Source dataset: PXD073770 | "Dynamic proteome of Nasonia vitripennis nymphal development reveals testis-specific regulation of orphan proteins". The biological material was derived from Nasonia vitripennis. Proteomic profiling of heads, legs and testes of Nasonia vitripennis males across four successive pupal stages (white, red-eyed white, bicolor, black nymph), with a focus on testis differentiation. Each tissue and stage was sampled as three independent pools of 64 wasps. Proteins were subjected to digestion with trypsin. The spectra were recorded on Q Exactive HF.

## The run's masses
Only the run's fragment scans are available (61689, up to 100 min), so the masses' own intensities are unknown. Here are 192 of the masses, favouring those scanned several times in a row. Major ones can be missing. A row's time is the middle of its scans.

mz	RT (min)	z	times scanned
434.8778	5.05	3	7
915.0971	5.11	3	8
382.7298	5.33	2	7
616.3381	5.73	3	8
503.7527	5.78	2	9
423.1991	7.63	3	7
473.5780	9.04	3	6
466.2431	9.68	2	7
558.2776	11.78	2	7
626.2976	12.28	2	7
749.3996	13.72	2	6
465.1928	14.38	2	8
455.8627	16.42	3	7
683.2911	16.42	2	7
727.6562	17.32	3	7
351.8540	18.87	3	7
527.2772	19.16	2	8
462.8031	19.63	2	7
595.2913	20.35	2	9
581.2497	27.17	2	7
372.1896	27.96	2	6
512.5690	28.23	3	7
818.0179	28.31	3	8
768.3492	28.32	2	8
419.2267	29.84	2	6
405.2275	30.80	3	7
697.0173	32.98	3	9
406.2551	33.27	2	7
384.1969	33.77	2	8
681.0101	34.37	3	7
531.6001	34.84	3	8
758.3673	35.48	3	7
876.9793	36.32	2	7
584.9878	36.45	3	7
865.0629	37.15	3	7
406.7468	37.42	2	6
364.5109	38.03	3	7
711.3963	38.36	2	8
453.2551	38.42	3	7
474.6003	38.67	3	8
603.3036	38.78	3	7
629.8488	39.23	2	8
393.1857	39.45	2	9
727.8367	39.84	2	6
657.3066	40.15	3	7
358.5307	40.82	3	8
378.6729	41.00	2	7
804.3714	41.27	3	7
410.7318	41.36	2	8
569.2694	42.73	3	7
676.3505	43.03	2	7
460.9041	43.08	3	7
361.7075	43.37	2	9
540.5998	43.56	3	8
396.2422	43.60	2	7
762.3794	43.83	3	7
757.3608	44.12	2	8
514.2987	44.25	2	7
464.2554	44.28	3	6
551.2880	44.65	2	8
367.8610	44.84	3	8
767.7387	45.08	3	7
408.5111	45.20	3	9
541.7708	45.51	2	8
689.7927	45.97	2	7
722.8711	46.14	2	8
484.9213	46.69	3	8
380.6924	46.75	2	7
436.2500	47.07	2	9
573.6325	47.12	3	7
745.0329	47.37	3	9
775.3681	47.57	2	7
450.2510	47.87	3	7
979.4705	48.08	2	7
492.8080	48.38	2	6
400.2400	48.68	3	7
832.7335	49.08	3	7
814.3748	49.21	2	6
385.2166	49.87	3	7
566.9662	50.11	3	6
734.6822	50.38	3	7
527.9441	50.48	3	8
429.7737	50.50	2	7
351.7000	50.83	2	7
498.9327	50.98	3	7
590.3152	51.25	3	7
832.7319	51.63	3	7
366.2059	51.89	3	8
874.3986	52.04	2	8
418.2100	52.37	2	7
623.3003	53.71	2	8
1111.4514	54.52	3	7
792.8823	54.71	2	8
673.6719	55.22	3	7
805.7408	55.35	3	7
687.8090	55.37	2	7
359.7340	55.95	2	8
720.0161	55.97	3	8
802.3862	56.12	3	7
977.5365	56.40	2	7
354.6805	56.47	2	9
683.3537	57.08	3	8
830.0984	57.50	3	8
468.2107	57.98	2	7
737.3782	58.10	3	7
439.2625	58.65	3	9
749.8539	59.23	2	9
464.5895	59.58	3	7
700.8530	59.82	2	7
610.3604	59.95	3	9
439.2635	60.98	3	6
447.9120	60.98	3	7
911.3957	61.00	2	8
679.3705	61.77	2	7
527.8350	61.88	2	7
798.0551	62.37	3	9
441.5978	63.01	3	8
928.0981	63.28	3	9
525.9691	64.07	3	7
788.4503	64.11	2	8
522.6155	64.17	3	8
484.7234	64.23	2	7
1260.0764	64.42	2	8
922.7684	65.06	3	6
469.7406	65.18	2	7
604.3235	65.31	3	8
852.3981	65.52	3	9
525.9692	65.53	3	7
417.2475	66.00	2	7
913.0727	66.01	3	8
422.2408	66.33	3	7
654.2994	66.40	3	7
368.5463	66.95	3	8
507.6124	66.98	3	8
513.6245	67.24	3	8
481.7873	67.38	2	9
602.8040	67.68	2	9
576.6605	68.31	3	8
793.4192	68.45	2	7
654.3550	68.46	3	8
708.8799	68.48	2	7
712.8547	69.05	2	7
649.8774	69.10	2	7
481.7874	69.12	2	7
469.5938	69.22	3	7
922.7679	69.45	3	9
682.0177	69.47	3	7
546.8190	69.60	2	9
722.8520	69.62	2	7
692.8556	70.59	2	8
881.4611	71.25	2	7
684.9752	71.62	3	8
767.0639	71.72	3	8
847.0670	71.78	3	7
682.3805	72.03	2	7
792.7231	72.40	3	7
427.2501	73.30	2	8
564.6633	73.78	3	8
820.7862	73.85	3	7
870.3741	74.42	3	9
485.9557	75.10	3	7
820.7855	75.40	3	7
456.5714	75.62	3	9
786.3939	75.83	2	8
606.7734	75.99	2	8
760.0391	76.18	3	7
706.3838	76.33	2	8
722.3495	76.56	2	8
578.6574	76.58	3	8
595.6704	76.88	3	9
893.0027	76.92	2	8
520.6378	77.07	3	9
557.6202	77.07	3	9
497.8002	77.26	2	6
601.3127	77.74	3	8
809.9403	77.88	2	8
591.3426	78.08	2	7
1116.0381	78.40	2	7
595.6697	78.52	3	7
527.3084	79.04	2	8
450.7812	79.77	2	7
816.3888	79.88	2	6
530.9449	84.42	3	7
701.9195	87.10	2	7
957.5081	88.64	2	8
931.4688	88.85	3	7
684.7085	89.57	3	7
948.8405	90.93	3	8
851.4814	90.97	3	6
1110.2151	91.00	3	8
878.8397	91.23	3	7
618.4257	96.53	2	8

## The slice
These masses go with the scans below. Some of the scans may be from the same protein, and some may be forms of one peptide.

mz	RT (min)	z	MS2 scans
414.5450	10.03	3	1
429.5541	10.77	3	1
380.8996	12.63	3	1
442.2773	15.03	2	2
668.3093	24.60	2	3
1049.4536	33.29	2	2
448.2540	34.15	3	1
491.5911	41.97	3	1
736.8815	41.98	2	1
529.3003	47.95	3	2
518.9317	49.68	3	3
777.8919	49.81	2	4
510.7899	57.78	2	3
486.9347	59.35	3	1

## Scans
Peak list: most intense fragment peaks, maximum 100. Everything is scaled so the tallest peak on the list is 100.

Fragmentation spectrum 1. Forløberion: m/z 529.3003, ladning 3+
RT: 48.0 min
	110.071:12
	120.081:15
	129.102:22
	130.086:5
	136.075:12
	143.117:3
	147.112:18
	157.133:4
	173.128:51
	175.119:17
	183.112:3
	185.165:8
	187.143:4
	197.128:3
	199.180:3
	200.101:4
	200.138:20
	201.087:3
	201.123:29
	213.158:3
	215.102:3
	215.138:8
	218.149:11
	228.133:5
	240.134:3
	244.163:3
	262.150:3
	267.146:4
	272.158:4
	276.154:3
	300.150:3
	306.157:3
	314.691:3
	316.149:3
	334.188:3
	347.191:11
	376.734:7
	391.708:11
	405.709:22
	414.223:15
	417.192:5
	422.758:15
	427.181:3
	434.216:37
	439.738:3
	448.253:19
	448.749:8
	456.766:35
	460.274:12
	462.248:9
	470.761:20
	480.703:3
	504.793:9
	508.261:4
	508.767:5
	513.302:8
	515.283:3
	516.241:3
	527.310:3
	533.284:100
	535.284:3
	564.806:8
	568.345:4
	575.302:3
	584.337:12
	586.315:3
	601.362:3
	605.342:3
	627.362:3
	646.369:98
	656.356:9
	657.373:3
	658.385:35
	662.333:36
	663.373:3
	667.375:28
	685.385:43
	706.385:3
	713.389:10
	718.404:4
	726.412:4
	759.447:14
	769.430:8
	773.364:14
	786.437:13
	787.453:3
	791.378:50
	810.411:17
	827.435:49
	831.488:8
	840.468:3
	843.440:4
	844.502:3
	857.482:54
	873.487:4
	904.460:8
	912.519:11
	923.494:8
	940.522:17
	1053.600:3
Fragment ions: 175.119 = y1; 306.157 = y2; 434.216 = y3; 533.284 = y4; 267.146 = y4^2+; 646.369 = y5; 759.447 = y6; 873.487 = y7; 713.389 = b6; 827.435 = b7; 414.223 = b7^2+; 940.522 = b8; 470.761 = b8^2+; 1053.600 = b9; 527.310 = b9^2+; 706.385 = b12^2+; 417.192 = y3-NH3; 810.411 = b7-NH3; 405.709 = b7-NH3^2+; 923.494 = b8-NH3; 462.248 = b8-NH3^2+; 912.519 = a8
Best match: KREELGNILVQMR
Probability: 99%
Source protein: 60S ribosomal protein L36 (A0A7M7GBS5)
Likely co-fragmented peptide: LGKVDATIESDLAEK/3 at m/z 530.29, with 147.112 = y1; 276.154 = y2; 347.191 = y3; 460.274 = y4; 513.302 = b5; 575.302 = y5; 584.337 = b6; 662.333 = y6; 685.385 = b7; 791.378 = y7; 904.460 = y8

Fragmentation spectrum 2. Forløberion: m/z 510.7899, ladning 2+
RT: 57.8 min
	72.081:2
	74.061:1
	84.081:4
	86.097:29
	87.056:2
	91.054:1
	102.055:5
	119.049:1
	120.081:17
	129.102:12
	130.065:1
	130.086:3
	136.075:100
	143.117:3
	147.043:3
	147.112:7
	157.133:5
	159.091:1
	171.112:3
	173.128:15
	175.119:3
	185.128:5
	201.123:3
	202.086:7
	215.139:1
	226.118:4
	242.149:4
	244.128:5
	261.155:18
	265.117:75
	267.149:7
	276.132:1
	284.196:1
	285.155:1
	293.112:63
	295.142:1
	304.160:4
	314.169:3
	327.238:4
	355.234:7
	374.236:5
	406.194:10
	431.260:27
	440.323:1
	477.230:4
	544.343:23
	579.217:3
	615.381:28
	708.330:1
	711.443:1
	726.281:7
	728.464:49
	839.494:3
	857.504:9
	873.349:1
Fragment ions: 147.112 = y1; 261.155 = y2; 374.236 = y3; 431.260 = y4; 544.343 = y5; 615.381 = y6; 728.464 = y7; 857.504 = y8; 293.112 = b2; 406.194 = b3; 477.230 = b4; 129.102 = y1-H2O; 130.086 = y1-NH3; 244.128 = y2-NH3; 711.443 = y7-NH3; 839.494 = y8-H2O; 265.117 = a2; 143.117 = internal-IG-CO; 157.133 = internal-LA-CO; 171.112 = internal-IG; 185.128 = internal-LA; 242.149 = internal-AIG; 284.196 = internal-IGL; 285.155 = internal-GLN; 314.169 = internal-ELA; 355.234 = internal-LAIG; 84.081 = imm K-NH3; 86.097 = imm L/I; 87.056 = imm N; 102.055 = imm E; 136.075 = imm Y
Best match: YELAIGLNK
Probability: 99%
Source protein: 60S ribosomal protein L36 (A0A7M7GBS5)

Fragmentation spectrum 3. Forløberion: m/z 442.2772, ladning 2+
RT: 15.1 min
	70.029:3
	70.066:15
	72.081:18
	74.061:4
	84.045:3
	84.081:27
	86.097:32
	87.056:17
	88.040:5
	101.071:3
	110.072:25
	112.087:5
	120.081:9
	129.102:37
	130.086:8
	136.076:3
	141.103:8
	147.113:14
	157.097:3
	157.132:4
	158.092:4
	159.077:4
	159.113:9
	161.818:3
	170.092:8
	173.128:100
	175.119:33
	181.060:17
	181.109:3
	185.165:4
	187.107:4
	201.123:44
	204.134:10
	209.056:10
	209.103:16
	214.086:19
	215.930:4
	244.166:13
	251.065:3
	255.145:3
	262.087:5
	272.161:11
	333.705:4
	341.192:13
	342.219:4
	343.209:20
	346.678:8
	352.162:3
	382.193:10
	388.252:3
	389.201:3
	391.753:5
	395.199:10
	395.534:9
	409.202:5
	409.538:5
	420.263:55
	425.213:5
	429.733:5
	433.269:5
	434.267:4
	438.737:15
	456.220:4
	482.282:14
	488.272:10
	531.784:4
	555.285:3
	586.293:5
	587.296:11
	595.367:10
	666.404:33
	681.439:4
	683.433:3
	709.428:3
Fragment ions: 175.119 = y1; 343.209 = y3; 683.433 = y6; 342.219 = y6^2+; 391.753 = y7^2+; 201.123 = b2; 272.161 = b3; 709.428 = b7; 158.092 = y1-NH3; 482.282 = y4-NH3; 595.367 = y5-NH3; 666.404 = y6-NH3; 333.705 = y6-NH3^2+; 74.061 = a1; 173.128 = a2; 244.166 = a3; 681.439 = a7; 433.269 = precursor-H2O^2+; 70.066 = imm P; 72.081 = imm V; 86.097 = imm L/I; 112.087 = imm R-NH3
Best match: TVAIRPAR
Probability: 95%
Source protein: 60S ribosomal protein L36 (A0A7M7GBS5)

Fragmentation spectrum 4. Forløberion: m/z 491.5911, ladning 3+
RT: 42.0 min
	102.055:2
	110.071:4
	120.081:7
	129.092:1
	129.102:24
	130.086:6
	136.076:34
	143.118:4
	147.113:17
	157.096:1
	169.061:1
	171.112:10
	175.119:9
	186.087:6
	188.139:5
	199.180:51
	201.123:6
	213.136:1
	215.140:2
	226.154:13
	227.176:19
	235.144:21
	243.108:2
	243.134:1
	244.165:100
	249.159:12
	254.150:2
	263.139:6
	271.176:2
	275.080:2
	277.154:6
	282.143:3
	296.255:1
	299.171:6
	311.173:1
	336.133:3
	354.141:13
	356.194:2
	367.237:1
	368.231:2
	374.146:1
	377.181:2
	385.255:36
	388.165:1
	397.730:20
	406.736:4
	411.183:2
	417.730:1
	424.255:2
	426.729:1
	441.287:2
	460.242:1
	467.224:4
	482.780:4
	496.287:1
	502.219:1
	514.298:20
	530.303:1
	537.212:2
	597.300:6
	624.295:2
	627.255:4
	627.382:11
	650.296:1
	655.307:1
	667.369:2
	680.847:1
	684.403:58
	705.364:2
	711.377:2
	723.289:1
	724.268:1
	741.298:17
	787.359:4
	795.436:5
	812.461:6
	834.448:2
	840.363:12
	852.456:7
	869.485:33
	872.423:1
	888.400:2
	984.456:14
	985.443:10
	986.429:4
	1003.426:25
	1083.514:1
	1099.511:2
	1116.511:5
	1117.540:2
Fragment ions: 147.113 = y1; 244.165 = y2; 460.242 = y4; 597.300 = y5; 984.456 = y8; 227.176 = b2; 129.102 = y1-H2O; 130.086 = y1-NH3; 226.154 = y2-H2O; 199.180 = a2; 354.141 = internal-HTD; 377.181 = internal-YVN; 388.165 = internal-NC[+57.0215]I; 411.183 = internal-C[+57.0215]IH; 467.224 = internal-IHTD; 537.212 = internal-YVNC[+57.0215]; 110.071 = imm H; 136.076 = imm Y
Best match: ILYVNC[+57.0215]IHTDPK
Probability: 99%
Source protein: Methanethiol oxidase (A0A7M7TE00)
Likely co-fragmented peptide: LGQGLEPIR/2 at m/z 491.79, with 171.112 = b2; 175.119 = y1; 299.171 = b3; 356.194 = b4; 385.255 = y3; 514.298 = y4; 627.382 = y5; 684.403 = y6; 812.461 = y7; 869.485 = y8

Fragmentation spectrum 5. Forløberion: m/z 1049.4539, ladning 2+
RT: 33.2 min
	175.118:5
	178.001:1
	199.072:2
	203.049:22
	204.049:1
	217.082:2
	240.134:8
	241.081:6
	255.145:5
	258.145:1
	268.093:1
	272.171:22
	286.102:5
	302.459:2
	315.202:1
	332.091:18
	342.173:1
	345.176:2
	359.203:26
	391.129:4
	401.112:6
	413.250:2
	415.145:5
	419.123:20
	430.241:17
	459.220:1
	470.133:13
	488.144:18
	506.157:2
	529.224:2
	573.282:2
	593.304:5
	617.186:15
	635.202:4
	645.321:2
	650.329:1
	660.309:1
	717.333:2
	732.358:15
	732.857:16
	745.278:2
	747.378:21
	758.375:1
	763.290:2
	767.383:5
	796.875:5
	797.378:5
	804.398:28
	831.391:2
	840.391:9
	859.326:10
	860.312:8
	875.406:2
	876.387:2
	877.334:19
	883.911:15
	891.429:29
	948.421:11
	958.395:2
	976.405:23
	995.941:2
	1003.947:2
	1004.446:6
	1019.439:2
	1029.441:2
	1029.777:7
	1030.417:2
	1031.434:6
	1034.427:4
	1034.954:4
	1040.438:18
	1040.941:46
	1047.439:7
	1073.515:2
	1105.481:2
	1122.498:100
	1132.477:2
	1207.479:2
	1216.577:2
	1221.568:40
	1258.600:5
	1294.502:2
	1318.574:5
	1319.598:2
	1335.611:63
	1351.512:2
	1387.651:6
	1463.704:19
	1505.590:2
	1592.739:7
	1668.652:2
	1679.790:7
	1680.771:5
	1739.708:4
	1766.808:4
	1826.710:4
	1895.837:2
Fragment ions: 175.118 = y1; 272.171 = y2; 359.203 = y3; 430.241 = y4; 593.304 = y5; 650.329 = y6; 747.378 = y7; 804.398 = y8; 891.429 = y9; 1122.498 = y11; 1221.568 = y12; 1335.611 = y13; 1463.704 = y14; 732.358 = y14^2+; 1592.739 = y15; 796.875 = y15^2+; 1679.790 = y16; 840.391 = y16^2+; 1766.808 = y17; 883.911 = y17^2+; 1895.837 = y18; 948.421 = y18^2+; 203.049 = b1; 332.091 = b2; 419.123 = b3; 506.157 = b4; 635.202 = b5; 763.290 = b6; 877.334 = b7; 976.405 = b8; 1047.439 = b9; 1207.479 = b10; 1294.502 = b11; 1351.512 = b12; 1505.590 = b14; 1668.652 = b15; 1739.708 = b16; 1826.710 = b17; 255.145 = y2-NH3; 342.173 = y3-NH3; 1034.427 = y10-NH3; 1105.481 = y11-NH3; 1318.574 = y13-NH3; 831.391 = y16-H2O^2+; 875.406 = y17-NH3^2+; 401.112 = b3-H2O; 488.144 = b4-H2O; 617.186 = b5-H2O; 745.278 = b6-H2O; 859.326 = b7-H2O; 860.312 = b7-NH3; 958.395 = b8-H2O; 1029.441 = b9-H2O; 1030.417 = b9-NH3; 391.129 = a3; 1019.439 = a9; 1040.438 = precursor-H2O^2+; 1040.941 = precursor-NH3^2+; 199.072 = internal-ES-H2O; 217.082 = internal-ES; 240.134 = internal-EK-H2O; 258.145 = internal-EK; 345.176 = internal-SEK; 413.250 = internal-KNVA; 459.220 = internal-SEKN; 732.857 = y14^2+ M+1; 797.378 = y15^2+ M+1
Best match: [+42.0106]-C[+57.0215]ESSEKNVAC[+57.0215]SGPGYASPR
Probability: 99%
Source protein: Methanethiol oxidase (A0A7M7TE00)

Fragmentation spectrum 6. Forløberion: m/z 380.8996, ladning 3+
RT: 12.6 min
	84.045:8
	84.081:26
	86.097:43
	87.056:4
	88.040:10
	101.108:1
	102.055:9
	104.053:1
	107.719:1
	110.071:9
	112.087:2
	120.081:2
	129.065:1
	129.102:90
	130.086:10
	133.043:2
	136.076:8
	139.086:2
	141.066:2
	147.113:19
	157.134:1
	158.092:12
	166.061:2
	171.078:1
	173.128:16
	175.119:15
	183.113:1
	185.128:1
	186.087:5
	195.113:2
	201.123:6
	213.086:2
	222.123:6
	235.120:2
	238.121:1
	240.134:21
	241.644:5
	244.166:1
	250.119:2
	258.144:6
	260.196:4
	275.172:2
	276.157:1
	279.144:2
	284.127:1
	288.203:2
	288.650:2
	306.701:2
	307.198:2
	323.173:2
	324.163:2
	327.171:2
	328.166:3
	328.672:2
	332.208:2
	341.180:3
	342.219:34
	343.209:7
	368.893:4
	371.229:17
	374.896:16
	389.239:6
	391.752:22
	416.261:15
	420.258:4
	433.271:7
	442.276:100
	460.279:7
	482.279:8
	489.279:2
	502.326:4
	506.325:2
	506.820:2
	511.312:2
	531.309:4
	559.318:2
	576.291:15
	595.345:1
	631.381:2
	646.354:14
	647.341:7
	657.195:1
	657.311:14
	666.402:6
Against scan 3, the neutral mass is about 257.14 Da heavier. Recurring here: that scan's y1, y3, y6^2+ and y7^2+.
Fragment ions: 175.119 = y1; 343.209 = y3; 306.701 = y5^2+; 342.219 = y6^2+; 391.752 = y7^2+; 442.276 = y8^2+; 506.325 = y9^2+; 258.144 = b2; 158.092 = y1-NH3; 482.279 = y4-NH3; 241.644 = y4-NH3^2+; 666.402 = y6-NH3; 433.271 = y8-H2O^2+; 240.134 = b2-H2O; 341.180 = b3-H2O; 102.055 = a1; 374.896 = precursor-H2O^3+; 157.134 = internal-AI-CO; 173.128 = internal-TV-CO; 183.113 = internal-TV-H2O; 185.128 = internal-AI; 201.123 = internal-TV; 84.045 = imm E-H2O; 84.081 = imm K-NH3; 86.097 = imm L/I; 101.108 = imm K; 112.087 = imm R-NH3
Best match: EKTVAIRPAR
Probability: 99%
Source protein: 60S ribosomal protein L36 (A0A7M7GBS5)

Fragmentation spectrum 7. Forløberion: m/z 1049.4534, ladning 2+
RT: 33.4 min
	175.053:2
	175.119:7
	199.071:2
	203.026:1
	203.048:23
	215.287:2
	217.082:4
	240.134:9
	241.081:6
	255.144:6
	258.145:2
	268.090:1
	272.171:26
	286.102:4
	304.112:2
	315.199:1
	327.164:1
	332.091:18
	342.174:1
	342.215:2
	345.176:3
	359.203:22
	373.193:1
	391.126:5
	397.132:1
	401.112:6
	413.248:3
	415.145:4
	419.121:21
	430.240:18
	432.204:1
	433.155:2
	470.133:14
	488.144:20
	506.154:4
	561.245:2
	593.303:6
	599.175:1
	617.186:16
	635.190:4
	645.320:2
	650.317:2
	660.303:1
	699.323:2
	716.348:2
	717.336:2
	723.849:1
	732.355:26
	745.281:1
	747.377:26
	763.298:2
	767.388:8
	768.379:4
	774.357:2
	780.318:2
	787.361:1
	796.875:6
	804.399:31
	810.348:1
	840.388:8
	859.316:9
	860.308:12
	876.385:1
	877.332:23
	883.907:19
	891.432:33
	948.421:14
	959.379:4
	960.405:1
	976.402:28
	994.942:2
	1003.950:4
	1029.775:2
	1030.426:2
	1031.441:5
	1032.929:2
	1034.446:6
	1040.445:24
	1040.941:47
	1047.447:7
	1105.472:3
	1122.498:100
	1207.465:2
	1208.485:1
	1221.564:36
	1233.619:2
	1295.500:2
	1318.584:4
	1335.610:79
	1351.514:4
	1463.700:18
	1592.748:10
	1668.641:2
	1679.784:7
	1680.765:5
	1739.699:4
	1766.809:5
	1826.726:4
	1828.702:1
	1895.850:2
The same precursor as scan 5 and at about the same time. The peaks in common include that scan's y15, y15^2+, y16, y16^2+, y17, y17^2+, y18 and y18^2+.
Fragment ions: 175.119 = y1; 272.171 = y2; 359.203 = y3; 430.240 = y4; 593.303 = y5; 650.317 = y6; 747.377 = y7; 804.399 = y8; 891.432 = y9; 1122.498 = y11; 1221.564 = y12; 1335.610 = y13; 1463.700 = y14; 732.355 = y14^2+; 1592.748 = y15; 796.875 = y15^2+; 1679.784 = y16; 840.388 = y16^2+; 1766.809 = y17; 883.907 = y17^2+; 1895.850 = y18; 948.421 = y18^2+; 203.048 = b1; 332.091 = b2; 419.121 = b3; 506.154 = b4; 635.190 = b5; 763.298 = b6; 877.332 = b7; 976.402 = b8; 1047.447 = b9; 1207.465 = b10; 1351.514 = b12; 1739.699 = b16; 1826.726 = b17; 255.144 = y2-NH3; 342.174 = y3-NH3; 1105.472 = y11-NH3; 1318.584 = y13-NH3; 723.849 = y14-NH3^2+; 401.112 = b3-H2O; 488.144 = b4-H2O; 617.186 = b5-H2O; 745.281 = b6-H2O; 859.316 = b7-H2O; 860.308 = b7-NH3; 959.379 = b8-NH3; 175.053 = a1; 391.126 = a3; 1040.445 = precursor-H2O^2+; 1040.941 = precursor-NH3^2+; 199.071 = internal-ES-H2O; 217.082 = internal-ES; 240.134 = internal-EK-H2O; 258.145 = internal-EK; 286.102 = internal-ESS-H2O; 304.112 = internal-ESS; 327.164 = internal-SEK-H2O; 342.215 = internal-KNV; 345.176 = internal-SEK; 413.248 = internal-KNVA; 433.155 = internal-ESSE
Best match: [+42.0106]-C[+57.0215]ESSEKNVAC[+57.0215]SGPGYASPR
Probability: 99%
Source protein: Methanethiol oxidase (A0A7M7TE00)

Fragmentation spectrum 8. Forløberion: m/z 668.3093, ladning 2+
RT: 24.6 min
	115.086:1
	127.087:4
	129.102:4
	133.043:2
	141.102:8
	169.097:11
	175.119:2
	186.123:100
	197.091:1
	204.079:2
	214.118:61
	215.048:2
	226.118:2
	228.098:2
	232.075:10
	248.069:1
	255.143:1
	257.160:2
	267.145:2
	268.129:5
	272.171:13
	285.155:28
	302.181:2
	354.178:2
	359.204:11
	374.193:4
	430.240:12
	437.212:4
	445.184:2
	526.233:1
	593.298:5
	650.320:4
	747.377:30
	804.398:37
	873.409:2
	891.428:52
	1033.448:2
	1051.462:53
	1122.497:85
Compared with scan 7, this peptide measures about 762.29 Da lighter. Recurring here: scan 7's y3, y4, y5, y6, y7, y8, y9 and y11. Shifted by that mass: that scan's b8 to 214.118 (b2 here), b9 to 285.155 (b3 here), b10 to 445.184 (b4 here).
Fragment ions: 175.119 = y1; 272.171 = y2; 359.204 = y3; 430.240 = y4; 593.298 = y5; 650.320 = y6; 747.377 = y7; 374.193 = y7^2+; 804.398 = y8; 891.428 = y9; 1051.462 = y10; 526.233 = y10^2+; 1122.497 = y11; 214.118 = b2; 285.155 = b3; 445.184 = b4; 255.143 = y2-NH3; 437.212 = y9-H2O^2+; 1033.448 = y10-H2O; 197.091 = b2-NH3; 267.145 = b3-H2O; 268.129 = b3-NH3; 186.123 = a2; 257.160 = a3; 204.079 = internal-AC[+57.0215]-CO; 232.075 = internal-AC[+57.0215]; 248.069 = internal-C[+57.0215]S; 133.043 = imm C(cam)
Best match: NVAC[+57.0215]SGPGYASPR
Probability: 99%
Source protein: Methanethiol oxidase (A0A7M7TE00)

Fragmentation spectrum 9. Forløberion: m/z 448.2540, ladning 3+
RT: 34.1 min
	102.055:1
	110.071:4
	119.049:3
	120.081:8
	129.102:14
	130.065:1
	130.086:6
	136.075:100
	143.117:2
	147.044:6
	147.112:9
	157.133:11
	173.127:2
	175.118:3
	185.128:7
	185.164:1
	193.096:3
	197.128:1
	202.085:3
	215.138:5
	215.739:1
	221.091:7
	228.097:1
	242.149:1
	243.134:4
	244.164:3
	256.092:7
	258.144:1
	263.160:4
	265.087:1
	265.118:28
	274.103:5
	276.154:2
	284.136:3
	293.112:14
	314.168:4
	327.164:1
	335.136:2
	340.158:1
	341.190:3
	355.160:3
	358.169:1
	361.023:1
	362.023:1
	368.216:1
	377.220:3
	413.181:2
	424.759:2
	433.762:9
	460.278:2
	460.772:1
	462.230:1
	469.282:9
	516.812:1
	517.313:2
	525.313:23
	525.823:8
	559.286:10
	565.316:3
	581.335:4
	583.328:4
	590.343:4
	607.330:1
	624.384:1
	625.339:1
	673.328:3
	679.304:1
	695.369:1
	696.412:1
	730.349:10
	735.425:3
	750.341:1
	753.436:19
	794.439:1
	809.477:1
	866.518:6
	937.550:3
Compared with scan 2, the neutral mass is about 322.17 Da heavier. Shared peaks include that scan's b2 and y1. Moved by the same mass: scan 2's y2 to 583.328 (y5 here), y3 to 696.412 (y6 here), y4 to 753.436 (y7 here), y5 to 866.518 (y8 here), y6 to 937.550 (y9 here).
Fragment ions: 147.112 = y1; 341.190 = y3; 469.282 = y4; 583.328 = y5; 696.412 = y6; 753.436 = y7; 377.220 = y7^2+; 866.518 = y8; 433.762 = y8^2+; 937.550 = y9; 525.823 = y10^2+; 590.343 = y11^2+; 293.112 = b2; 129.102 = y1-H2O; 130.086 = y1-NH3; 460.772 = y9-NH3^2+; 517.313 = y10-NH3^2+; 581.335 = y11-H2O^2+; 265.118 = a2; 157.133 = internal-LA-CO; 185.128 = internal-LA; 215.138 = internal-EL-CO; 242.149 = internal-AIG; 243.134 = internal-EL; 314.168 = internal-ELA; 102.055 = imm E; 110.071 = imm H; 136.075 = imm Y
Best match: YELAIGLNKGHK
Probability: 99%
Source protein: 60S ribosomal protein L36 (A0A7M7GBS5)

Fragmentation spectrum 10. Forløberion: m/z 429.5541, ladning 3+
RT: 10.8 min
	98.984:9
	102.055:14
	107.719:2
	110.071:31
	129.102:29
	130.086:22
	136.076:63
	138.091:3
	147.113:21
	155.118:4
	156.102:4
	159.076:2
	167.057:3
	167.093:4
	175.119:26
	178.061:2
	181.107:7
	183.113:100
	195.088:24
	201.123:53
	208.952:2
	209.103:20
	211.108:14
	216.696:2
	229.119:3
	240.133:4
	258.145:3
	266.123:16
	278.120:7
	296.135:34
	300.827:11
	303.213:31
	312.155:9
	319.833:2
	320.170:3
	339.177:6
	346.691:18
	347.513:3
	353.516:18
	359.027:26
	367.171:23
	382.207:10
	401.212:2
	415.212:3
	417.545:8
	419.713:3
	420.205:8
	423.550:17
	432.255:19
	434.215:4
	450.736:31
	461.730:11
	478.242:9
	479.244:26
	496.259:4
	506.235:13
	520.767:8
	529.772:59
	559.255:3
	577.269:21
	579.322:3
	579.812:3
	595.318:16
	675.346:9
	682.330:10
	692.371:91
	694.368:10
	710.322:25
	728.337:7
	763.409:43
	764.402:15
Fragment ions: 175.119 = y1; 303.213 = y2; 432.255 = y3; 595.318 = y4; 692.371 = y5; 346.691 = y5^2+; 763.409 = y6; 382.207 = y6^2+; 450.736 = y7^2+; 479.244 = y8^2+; 319.833 = y8^3+; 529.772 = y9^2+; 353.516 = y9^3+; 229.119 = b2; 675.346 = y5-NH3; 520.767 = y9-H2O^2+; 211.108 = b2-H2O; 312.155 = b3-H2O; 506.235 = b5-H2O; 577.269 = b6-H2O; 102.055 = a1; 201.123 = a2; 423.550 = precursor-H2O^3+; 159.076 = internal-TG; 167.093 = internal-GH-CO; 181.107 = internal-HA-CO; 195.088 = internal-GH; 209.103 = internal-HA; 240.133 = internal-EK-H2O; 258.145 = internal-EK; 266.123 = internal-GHA; 296.135 = internal-TGH; 367.171 = internal-TGHA; 110.071 = imm H; 136.076 = imm Y
Best match: EVTGHAPYEKR
Probability: 99%
Source protein: 60S ribosomal protein L36 (A0A7M7GBS5)

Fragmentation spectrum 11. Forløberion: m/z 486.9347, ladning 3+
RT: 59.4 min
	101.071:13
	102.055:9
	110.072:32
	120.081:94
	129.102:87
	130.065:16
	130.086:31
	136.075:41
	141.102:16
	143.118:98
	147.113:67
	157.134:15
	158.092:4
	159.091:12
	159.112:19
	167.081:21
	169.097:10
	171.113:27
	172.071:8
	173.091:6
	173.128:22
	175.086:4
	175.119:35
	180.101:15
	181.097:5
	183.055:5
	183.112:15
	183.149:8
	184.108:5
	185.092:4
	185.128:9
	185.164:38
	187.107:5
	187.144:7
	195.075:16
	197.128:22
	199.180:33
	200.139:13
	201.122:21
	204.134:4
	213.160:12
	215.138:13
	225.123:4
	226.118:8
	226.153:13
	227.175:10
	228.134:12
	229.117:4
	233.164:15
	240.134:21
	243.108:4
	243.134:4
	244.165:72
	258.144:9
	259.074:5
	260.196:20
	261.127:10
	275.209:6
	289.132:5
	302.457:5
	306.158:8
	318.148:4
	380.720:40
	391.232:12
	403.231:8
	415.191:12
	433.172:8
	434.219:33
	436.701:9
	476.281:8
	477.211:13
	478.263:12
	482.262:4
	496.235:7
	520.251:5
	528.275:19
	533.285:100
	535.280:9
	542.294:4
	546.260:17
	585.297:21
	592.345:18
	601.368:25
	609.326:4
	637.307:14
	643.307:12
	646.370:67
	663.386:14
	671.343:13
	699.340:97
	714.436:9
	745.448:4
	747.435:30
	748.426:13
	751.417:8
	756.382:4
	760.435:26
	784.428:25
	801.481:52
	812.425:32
Fragment ions: 175.119 = y1; 306.158 = y2; 434.219 = y3; 533.285 = y4; 646.370 = y5; 415.191 = b3; 528.275 = b4; 585.297 = b5; 699.340 = b6; 812.425 = b7; 158.092 = y1-NH3; 289.132 = y2-NH3; 671.343 = a6; 784.428 = a7; 101.071 = imm Q; 102.055 = imm E
Best match: REELGNILVQMR at M+1
Probability: 99%
Source protein: 60S ribosomal protein L36 (A0A7M7GBS5)

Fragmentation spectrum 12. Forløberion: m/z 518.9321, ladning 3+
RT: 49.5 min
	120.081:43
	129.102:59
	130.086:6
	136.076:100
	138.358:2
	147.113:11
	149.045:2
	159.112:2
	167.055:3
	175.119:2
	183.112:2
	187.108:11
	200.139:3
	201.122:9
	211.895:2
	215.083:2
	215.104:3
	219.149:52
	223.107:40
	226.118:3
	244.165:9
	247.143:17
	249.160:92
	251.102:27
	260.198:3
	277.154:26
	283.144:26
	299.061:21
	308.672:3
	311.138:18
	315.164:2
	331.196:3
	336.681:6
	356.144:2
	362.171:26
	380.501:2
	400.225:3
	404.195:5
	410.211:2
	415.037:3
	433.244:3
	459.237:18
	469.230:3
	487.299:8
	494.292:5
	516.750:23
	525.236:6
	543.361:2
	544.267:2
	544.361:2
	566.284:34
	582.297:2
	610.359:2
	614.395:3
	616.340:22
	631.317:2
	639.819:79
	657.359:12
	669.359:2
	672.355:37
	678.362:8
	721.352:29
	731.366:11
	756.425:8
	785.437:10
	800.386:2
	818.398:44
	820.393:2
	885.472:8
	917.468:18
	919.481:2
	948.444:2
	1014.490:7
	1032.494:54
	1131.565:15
Fragment ions: 147.113 = y1; 244.165 = y2; 331.196 = y3; 487.299 = y4; 616.340 = y5; 308.672 = y5^2+; 731.366 = y6; 818.398 = y7; 917.468 = y8; 459.237 = y8^2+; 1032.494 = y9; 516.750 = y9^2+; 1131.565 = y10; 566.284 = y10^2+; 639.819 = y11^2+; 721.352 = y12^2+; 277.154 = b2; 129.102 = y1-H2O; 130.086 = y1-NH3; 800.386 = y7-H2O; 1014.490 = y9-H2O; 249.160 = a2; 159.112 = internal-VS-CO; 187.108 = internal-VS; 215.104 = internal-VD; 219.149 = internal-FV-CO; 247.143 = internal-FV; 283.144 = internal-YF-CO; 311.138 = internal-YF; 362.171 = internal-FVD; 525.236 = internal-YFVD; 120.081 = imm F; 136.076 = imm Y
Best match: IYFVDVSDERSPK
Probability: 99%
Source protein: Methanethiol oxidase (A0A7M7TE00)

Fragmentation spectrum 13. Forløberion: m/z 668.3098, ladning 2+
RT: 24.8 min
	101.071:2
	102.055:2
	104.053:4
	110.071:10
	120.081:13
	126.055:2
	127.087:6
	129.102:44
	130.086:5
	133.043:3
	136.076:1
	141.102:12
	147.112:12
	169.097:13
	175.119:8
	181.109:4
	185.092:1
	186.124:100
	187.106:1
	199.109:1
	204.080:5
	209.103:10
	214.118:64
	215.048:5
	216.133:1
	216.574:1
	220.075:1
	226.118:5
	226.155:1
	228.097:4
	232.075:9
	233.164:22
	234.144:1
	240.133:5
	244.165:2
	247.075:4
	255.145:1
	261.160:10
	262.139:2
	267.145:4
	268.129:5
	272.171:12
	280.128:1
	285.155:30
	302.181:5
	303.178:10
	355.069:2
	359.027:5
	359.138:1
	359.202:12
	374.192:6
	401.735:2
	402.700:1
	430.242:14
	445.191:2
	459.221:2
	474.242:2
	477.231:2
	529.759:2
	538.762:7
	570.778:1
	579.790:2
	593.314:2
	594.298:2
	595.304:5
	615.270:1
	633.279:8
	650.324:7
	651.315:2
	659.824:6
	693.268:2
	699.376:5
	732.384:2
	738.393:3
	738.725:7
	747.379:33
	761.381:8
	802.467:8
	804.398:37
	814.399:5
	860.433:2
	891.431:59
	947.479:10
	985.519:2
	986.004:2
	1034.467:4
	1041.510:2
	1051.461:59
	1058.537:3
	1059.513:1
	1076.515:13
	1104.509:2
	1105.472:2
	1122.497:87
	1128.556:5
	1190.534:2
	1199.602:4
The same precursor as scan 8 and at about the same time. Shared peaks include scan 8's y4, y6, y7, y7^2+, y8, y9, y10 and y11.
Fragment ions: 175.119 = y1; 272.171 = y2; 359.202 = y3; 430.242 = y4; 650.324 = y6; 747.379 = y7; 374.192 = y7^2+; 804.398 = y8; 402.700 = y8^2+; 891.431 = y9; 1051.461 = y10; 1122.497 = y11; 214.118 = b2; 285.155 = b3; 255.145 = y2-NH3; 1105.472 = y11-NH3; 267.145 = b3-H2O; 268.129 = b3-NH3; 186.124 = a2; 185.092 = internal-SP; 204.080 = internal-AC[+57.0215]-CO; 232.075 = internal-AC[+57.0215]; 133.043 = imm C(cam); 136.076 = imm Y
Best match: NVAC[+57.0215]SGPGYASPR
Probability: 99%
Source protein: Methanethiol oxidase (A0A7M7TE00)

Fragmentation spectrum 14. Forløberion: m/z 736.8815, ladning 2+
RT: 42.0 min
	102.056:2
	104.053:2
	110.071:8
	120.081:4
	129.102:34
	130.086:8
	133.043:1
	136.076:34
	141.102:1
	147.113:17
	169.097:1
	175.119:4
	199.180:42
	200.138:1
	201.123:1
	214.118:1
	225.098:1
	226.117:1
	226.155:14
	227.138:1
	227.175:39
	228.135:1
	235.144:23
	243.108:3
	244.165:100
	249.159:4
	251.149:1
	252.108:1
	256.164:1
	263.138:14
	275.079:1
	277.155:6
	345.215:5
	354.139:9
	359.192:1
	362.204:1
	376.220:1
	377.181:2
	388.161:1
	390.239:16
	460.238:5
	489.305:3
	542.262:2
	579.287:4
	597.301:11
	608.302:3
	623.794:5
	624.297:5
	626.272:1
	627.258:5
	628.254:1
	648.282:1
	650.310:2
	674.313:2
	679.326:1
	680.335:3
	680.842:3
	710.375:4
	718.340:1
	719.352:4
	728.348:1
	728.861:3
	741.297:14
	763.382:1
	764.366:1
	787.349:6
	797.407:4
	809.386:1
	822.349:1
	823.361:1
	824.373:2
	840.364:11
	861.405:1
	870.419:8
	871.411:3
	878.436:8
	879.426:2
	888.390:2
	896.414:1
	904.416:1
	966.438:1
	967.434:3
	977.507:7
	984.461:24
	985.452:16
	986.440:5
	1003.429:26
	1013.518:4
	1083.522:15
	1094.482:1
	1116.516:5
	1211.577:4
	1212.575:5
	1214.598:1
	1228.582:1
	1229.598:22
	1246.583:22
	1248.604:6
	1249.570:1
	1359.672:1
Same neutral mass as scan 4, at another charge and at about the same time. Shared peaks include that scan's b2, y1, y2, y4, y5 and y8.
Fragment ions: 147.113 = y1; 244.165 = y2; 359.192 = y3; 460.238 = y4; 597.301 = y5; 710.375 = y6; 870.419 = y7; 984.461 = y8; 1083.522 = y9; 542.262 = y9^2+; 1246.583 = y10; 623.794 = y10^2+; 1359.672 = y11; 680.335 = y11^2+; 227.175 = b2; 390.239 = b3; 489.305 = b4; 763.382 = b6; 1013.518 = b8; 1229.598 = b10; 129.102 = y1-H2O; 130.086 = y1-NH3; 226.155 = y2-H2O; 227.138 = y2-NH3; 579.287 = y5-H2O; 966.438 = y8-H2O; 967.434 = y8-NH3; 1228.582 = y10-H2O; 1211.577 = b10-H2O; 1212.575 = b10-NH3; 199.180 = a2; 214.118 = internal-VN; 235.144 = internal-YV-CO; 249.159 = internal-LY-CO; 251.149 = internal-IH; 263.138 = internal-YV; 275.079 = internal-NC[+57.0215]; 277.155 = internal-LY; 354.139 = internal-HTD; 376.220 = internal-LYV; 377.181 = internal-YVN; 388.161 = internal-NC[+57.0215]I; 110.071 = imm H; 133.043 = imm C(cam); 136.076 = imm Y; 624.297 = y10^2+ M+1; 680.842 = y11^2+ M+1
Best match: ILYVNC[+57.0215]IHTDPK
Probability: 99%
Source protein: Methanethiol oxidase (A0A7M7TE00)

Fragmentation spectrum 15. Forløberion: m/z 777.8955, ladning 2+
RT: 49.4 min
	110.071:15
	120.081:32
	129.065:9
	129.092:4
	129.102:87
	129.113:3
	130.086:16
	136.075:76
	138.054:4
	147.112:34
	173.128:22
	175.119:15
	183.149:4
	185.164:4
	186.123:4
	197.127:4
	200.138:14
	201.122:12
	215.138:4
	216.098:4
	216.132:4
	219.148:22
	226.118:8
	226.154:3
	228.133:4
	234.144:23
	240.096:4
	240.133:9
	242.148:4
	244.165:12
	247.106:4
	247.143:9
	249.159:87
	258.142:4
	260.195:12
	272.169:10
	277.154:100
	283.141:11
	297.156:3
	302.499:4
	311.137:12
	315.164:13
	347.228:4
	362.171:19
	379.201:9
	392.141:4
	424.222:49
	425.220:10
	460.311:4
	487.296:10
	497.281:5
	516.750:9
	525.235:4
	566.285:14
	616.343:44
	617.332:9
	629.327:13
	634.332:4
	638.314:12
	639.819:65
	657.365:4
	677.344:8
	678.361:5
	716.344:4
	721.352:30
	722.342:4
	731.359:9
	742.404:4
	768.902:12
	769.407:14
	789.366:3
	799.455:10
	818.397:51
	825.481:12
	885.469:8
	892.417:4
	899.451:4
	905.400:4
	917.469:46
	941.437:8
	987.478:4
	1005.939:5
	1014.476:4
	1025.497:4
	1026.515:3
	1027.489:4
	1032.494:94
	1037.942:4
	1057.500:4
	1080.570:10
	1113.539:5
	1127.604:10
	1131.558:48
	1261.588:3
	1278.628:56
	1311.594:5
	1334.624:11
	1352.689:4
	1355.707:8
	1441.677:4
Same neutral mass as scan 12, in a different charge state and at about the same time. The peaks in common include that scan's y7, y8, y9, y9^2+, y10, y10^2+, y11^2+ and y12^2+.
Fragment ions: 147.112 = y1; 244.165 = y2; 487.296 = y4; 616.343 = y5; 731.359 = y6; 818.397 = y7; 917.469 = y8; 1032.494 = y9; 516.750 = y9^2+; 1131.558 = y10; 566.285 = y10^2+; 1278.628 = y11; 639.819 = y11^2+; 1441.677 = y12; 721.352 = y12^2+; 277.154 = b2; 424.222 = b3; 638.314 = b5; 129.102 = y1-H2O; 130.086 = y1-NH3; 226.154 = y2-H2O; 899.451 = y8-H2O; 1014.476 = y9-H2O; 1113.539 = y10-H2O; 1261.588 = y11-NH3; 249.159 = a2; 219.148 = internal-FV-CO; 247.143 = internal-FV; 283.141 = internal-YF-CO; 311.137 = internal-YF; 362.171 = internal-FVD; 525.235 = internal-YFVD; 120.081 = imm F; 129.113 = imm R; 136.075 = imm Y
Best match: IYFVDVSDERSPK
Probability: 99%
Source protein: Methanethiol oxidase (A0A7M7TE00)

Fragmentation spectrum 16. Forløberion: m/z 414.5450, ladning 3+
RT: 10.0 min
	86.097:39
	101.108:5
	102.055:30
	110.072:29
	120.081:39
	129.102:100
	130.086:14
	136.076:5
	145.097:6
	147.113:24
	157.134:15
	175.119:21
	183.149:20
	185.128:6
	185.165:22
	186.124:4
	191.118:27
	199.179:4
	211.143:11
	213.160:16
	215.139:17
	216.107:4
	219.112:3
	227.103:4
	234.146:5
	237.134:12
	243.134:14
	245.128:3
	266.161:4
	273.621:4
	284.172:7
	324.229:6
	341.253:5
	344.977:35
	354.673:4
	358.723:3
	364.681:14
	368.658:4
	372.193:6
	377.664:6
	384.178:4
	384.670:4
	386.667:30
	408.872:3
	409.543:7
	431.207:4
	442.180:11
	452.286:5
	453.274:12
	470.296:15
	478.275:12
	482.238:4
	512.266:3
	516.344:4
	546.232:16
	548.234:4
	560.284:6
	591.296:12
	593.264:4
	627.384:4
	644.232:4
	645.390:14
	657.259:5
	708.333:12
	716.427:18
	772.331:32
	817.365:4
Fragment ions: 147.113 = y1; 284.172 = y2; 431.207 = y3; 216.107 = y3^2+; 546.232 = y4; 273.621 = y4^2+; 772.331 = y6; 386.667 = y6^2+; 341.253 = b3; 470.296 = b4; 129.102 = y1-H2O; 130.086 = y1-NH3; 266.161 = y2-H2O; 482.238 = y4-CH4SO; 657.259 = y5-H2O; 708.333 = y6-CH4SO; 377.664 = y6-H2O^2+; 442.180 = y7-H2O^2+; 211.143 = b2-NH3; 324.229 = b3-NH3; 452.286 = b4-H2O; 453.274 = b4-NH3; 101.108 = a1; 408.872 = precursor-NH3^3+; 86.097 = imm L/I; 102.055 = imm E; 110.072 = imm H
Best match: KVLEPEDM[+15.9949]HK
Probability: 99%
Source protein: Methanethiol oxidase (A0A7M7TE00)

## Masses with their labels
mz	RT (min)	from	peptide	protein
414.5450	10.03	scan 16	KVLEPEDM[+15.9949]HK	Methanethiol oxidase (A0A7M7TE00)
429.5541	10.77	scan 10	EVTGHAPYEKR	60S ribosomal protein L36 (A0A7M7GBS5)
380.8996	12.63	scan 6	EKTVAIRPAR	60S ribosomal protein L36 (A0A7M7GBS5)
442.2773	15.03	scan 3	TVAIRPAR	60S ribosomal protein L36 (A0A7M7GBS5)
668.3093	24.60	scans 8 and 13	NVAC[+57.0215]SGPGYASPR	Methanethiol oxidase (A0A7M7TE00)
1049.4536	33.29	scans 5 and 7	[+42.0106]-C[+57.0215]ESSEKNVAC[+57.0215]SGPGYASPR	Methanethiol oxidase (A0A7M7TE00)
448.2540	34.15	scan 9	YELAIGLNKGHK	60S ribosomal protein L36 (A0A7M7GBS5)
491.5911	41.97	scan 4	ILYVNC[+57.0215]IHTDPK	Methanethiol oxidase (A0A7M7TE00)
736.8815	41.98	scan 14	ILYVNC[+57.0215]IHTDPK	Methanethiol oxidase (A0A7M7TE00)
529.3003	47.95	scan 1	KREELGNILVQMR	60S ribosomal protein L36 (A0A7M7GBS5)
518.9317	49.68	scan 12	IYFVDVSDERSPK	Methanethiol oxidase (A0A7M7TE00)
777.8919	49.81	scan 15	IYFVDVSDERSPK	Methanethiol oxidase (A0A7M7TE00)
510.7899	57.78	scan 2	YELAIGLNK	60S ribosomal protein L36 (A0A7M7GBS5)
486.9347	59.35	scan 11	REELGNILVQMR at M+1	60S ribosomal protein L36 (A0A7M7GBS5)

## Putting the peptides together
- Scans 1, 2, 3, 6, 9, 10 and 11: 7 peptides of 60S ribosomal protein L36 (A0A7M7GBS5). These scans cover residues 26-37, 51-60, 78-88 and 118-130 of its 137 residues.
- Scans 4, 5, 7, 8, 12, 13, 14, 15 and 16: 5 peptides of Methanethiol oxidase (A0A7M7TE00). These scans cover residues 2-20, 31-42, 106-118 and 121-130 of its 481 residues.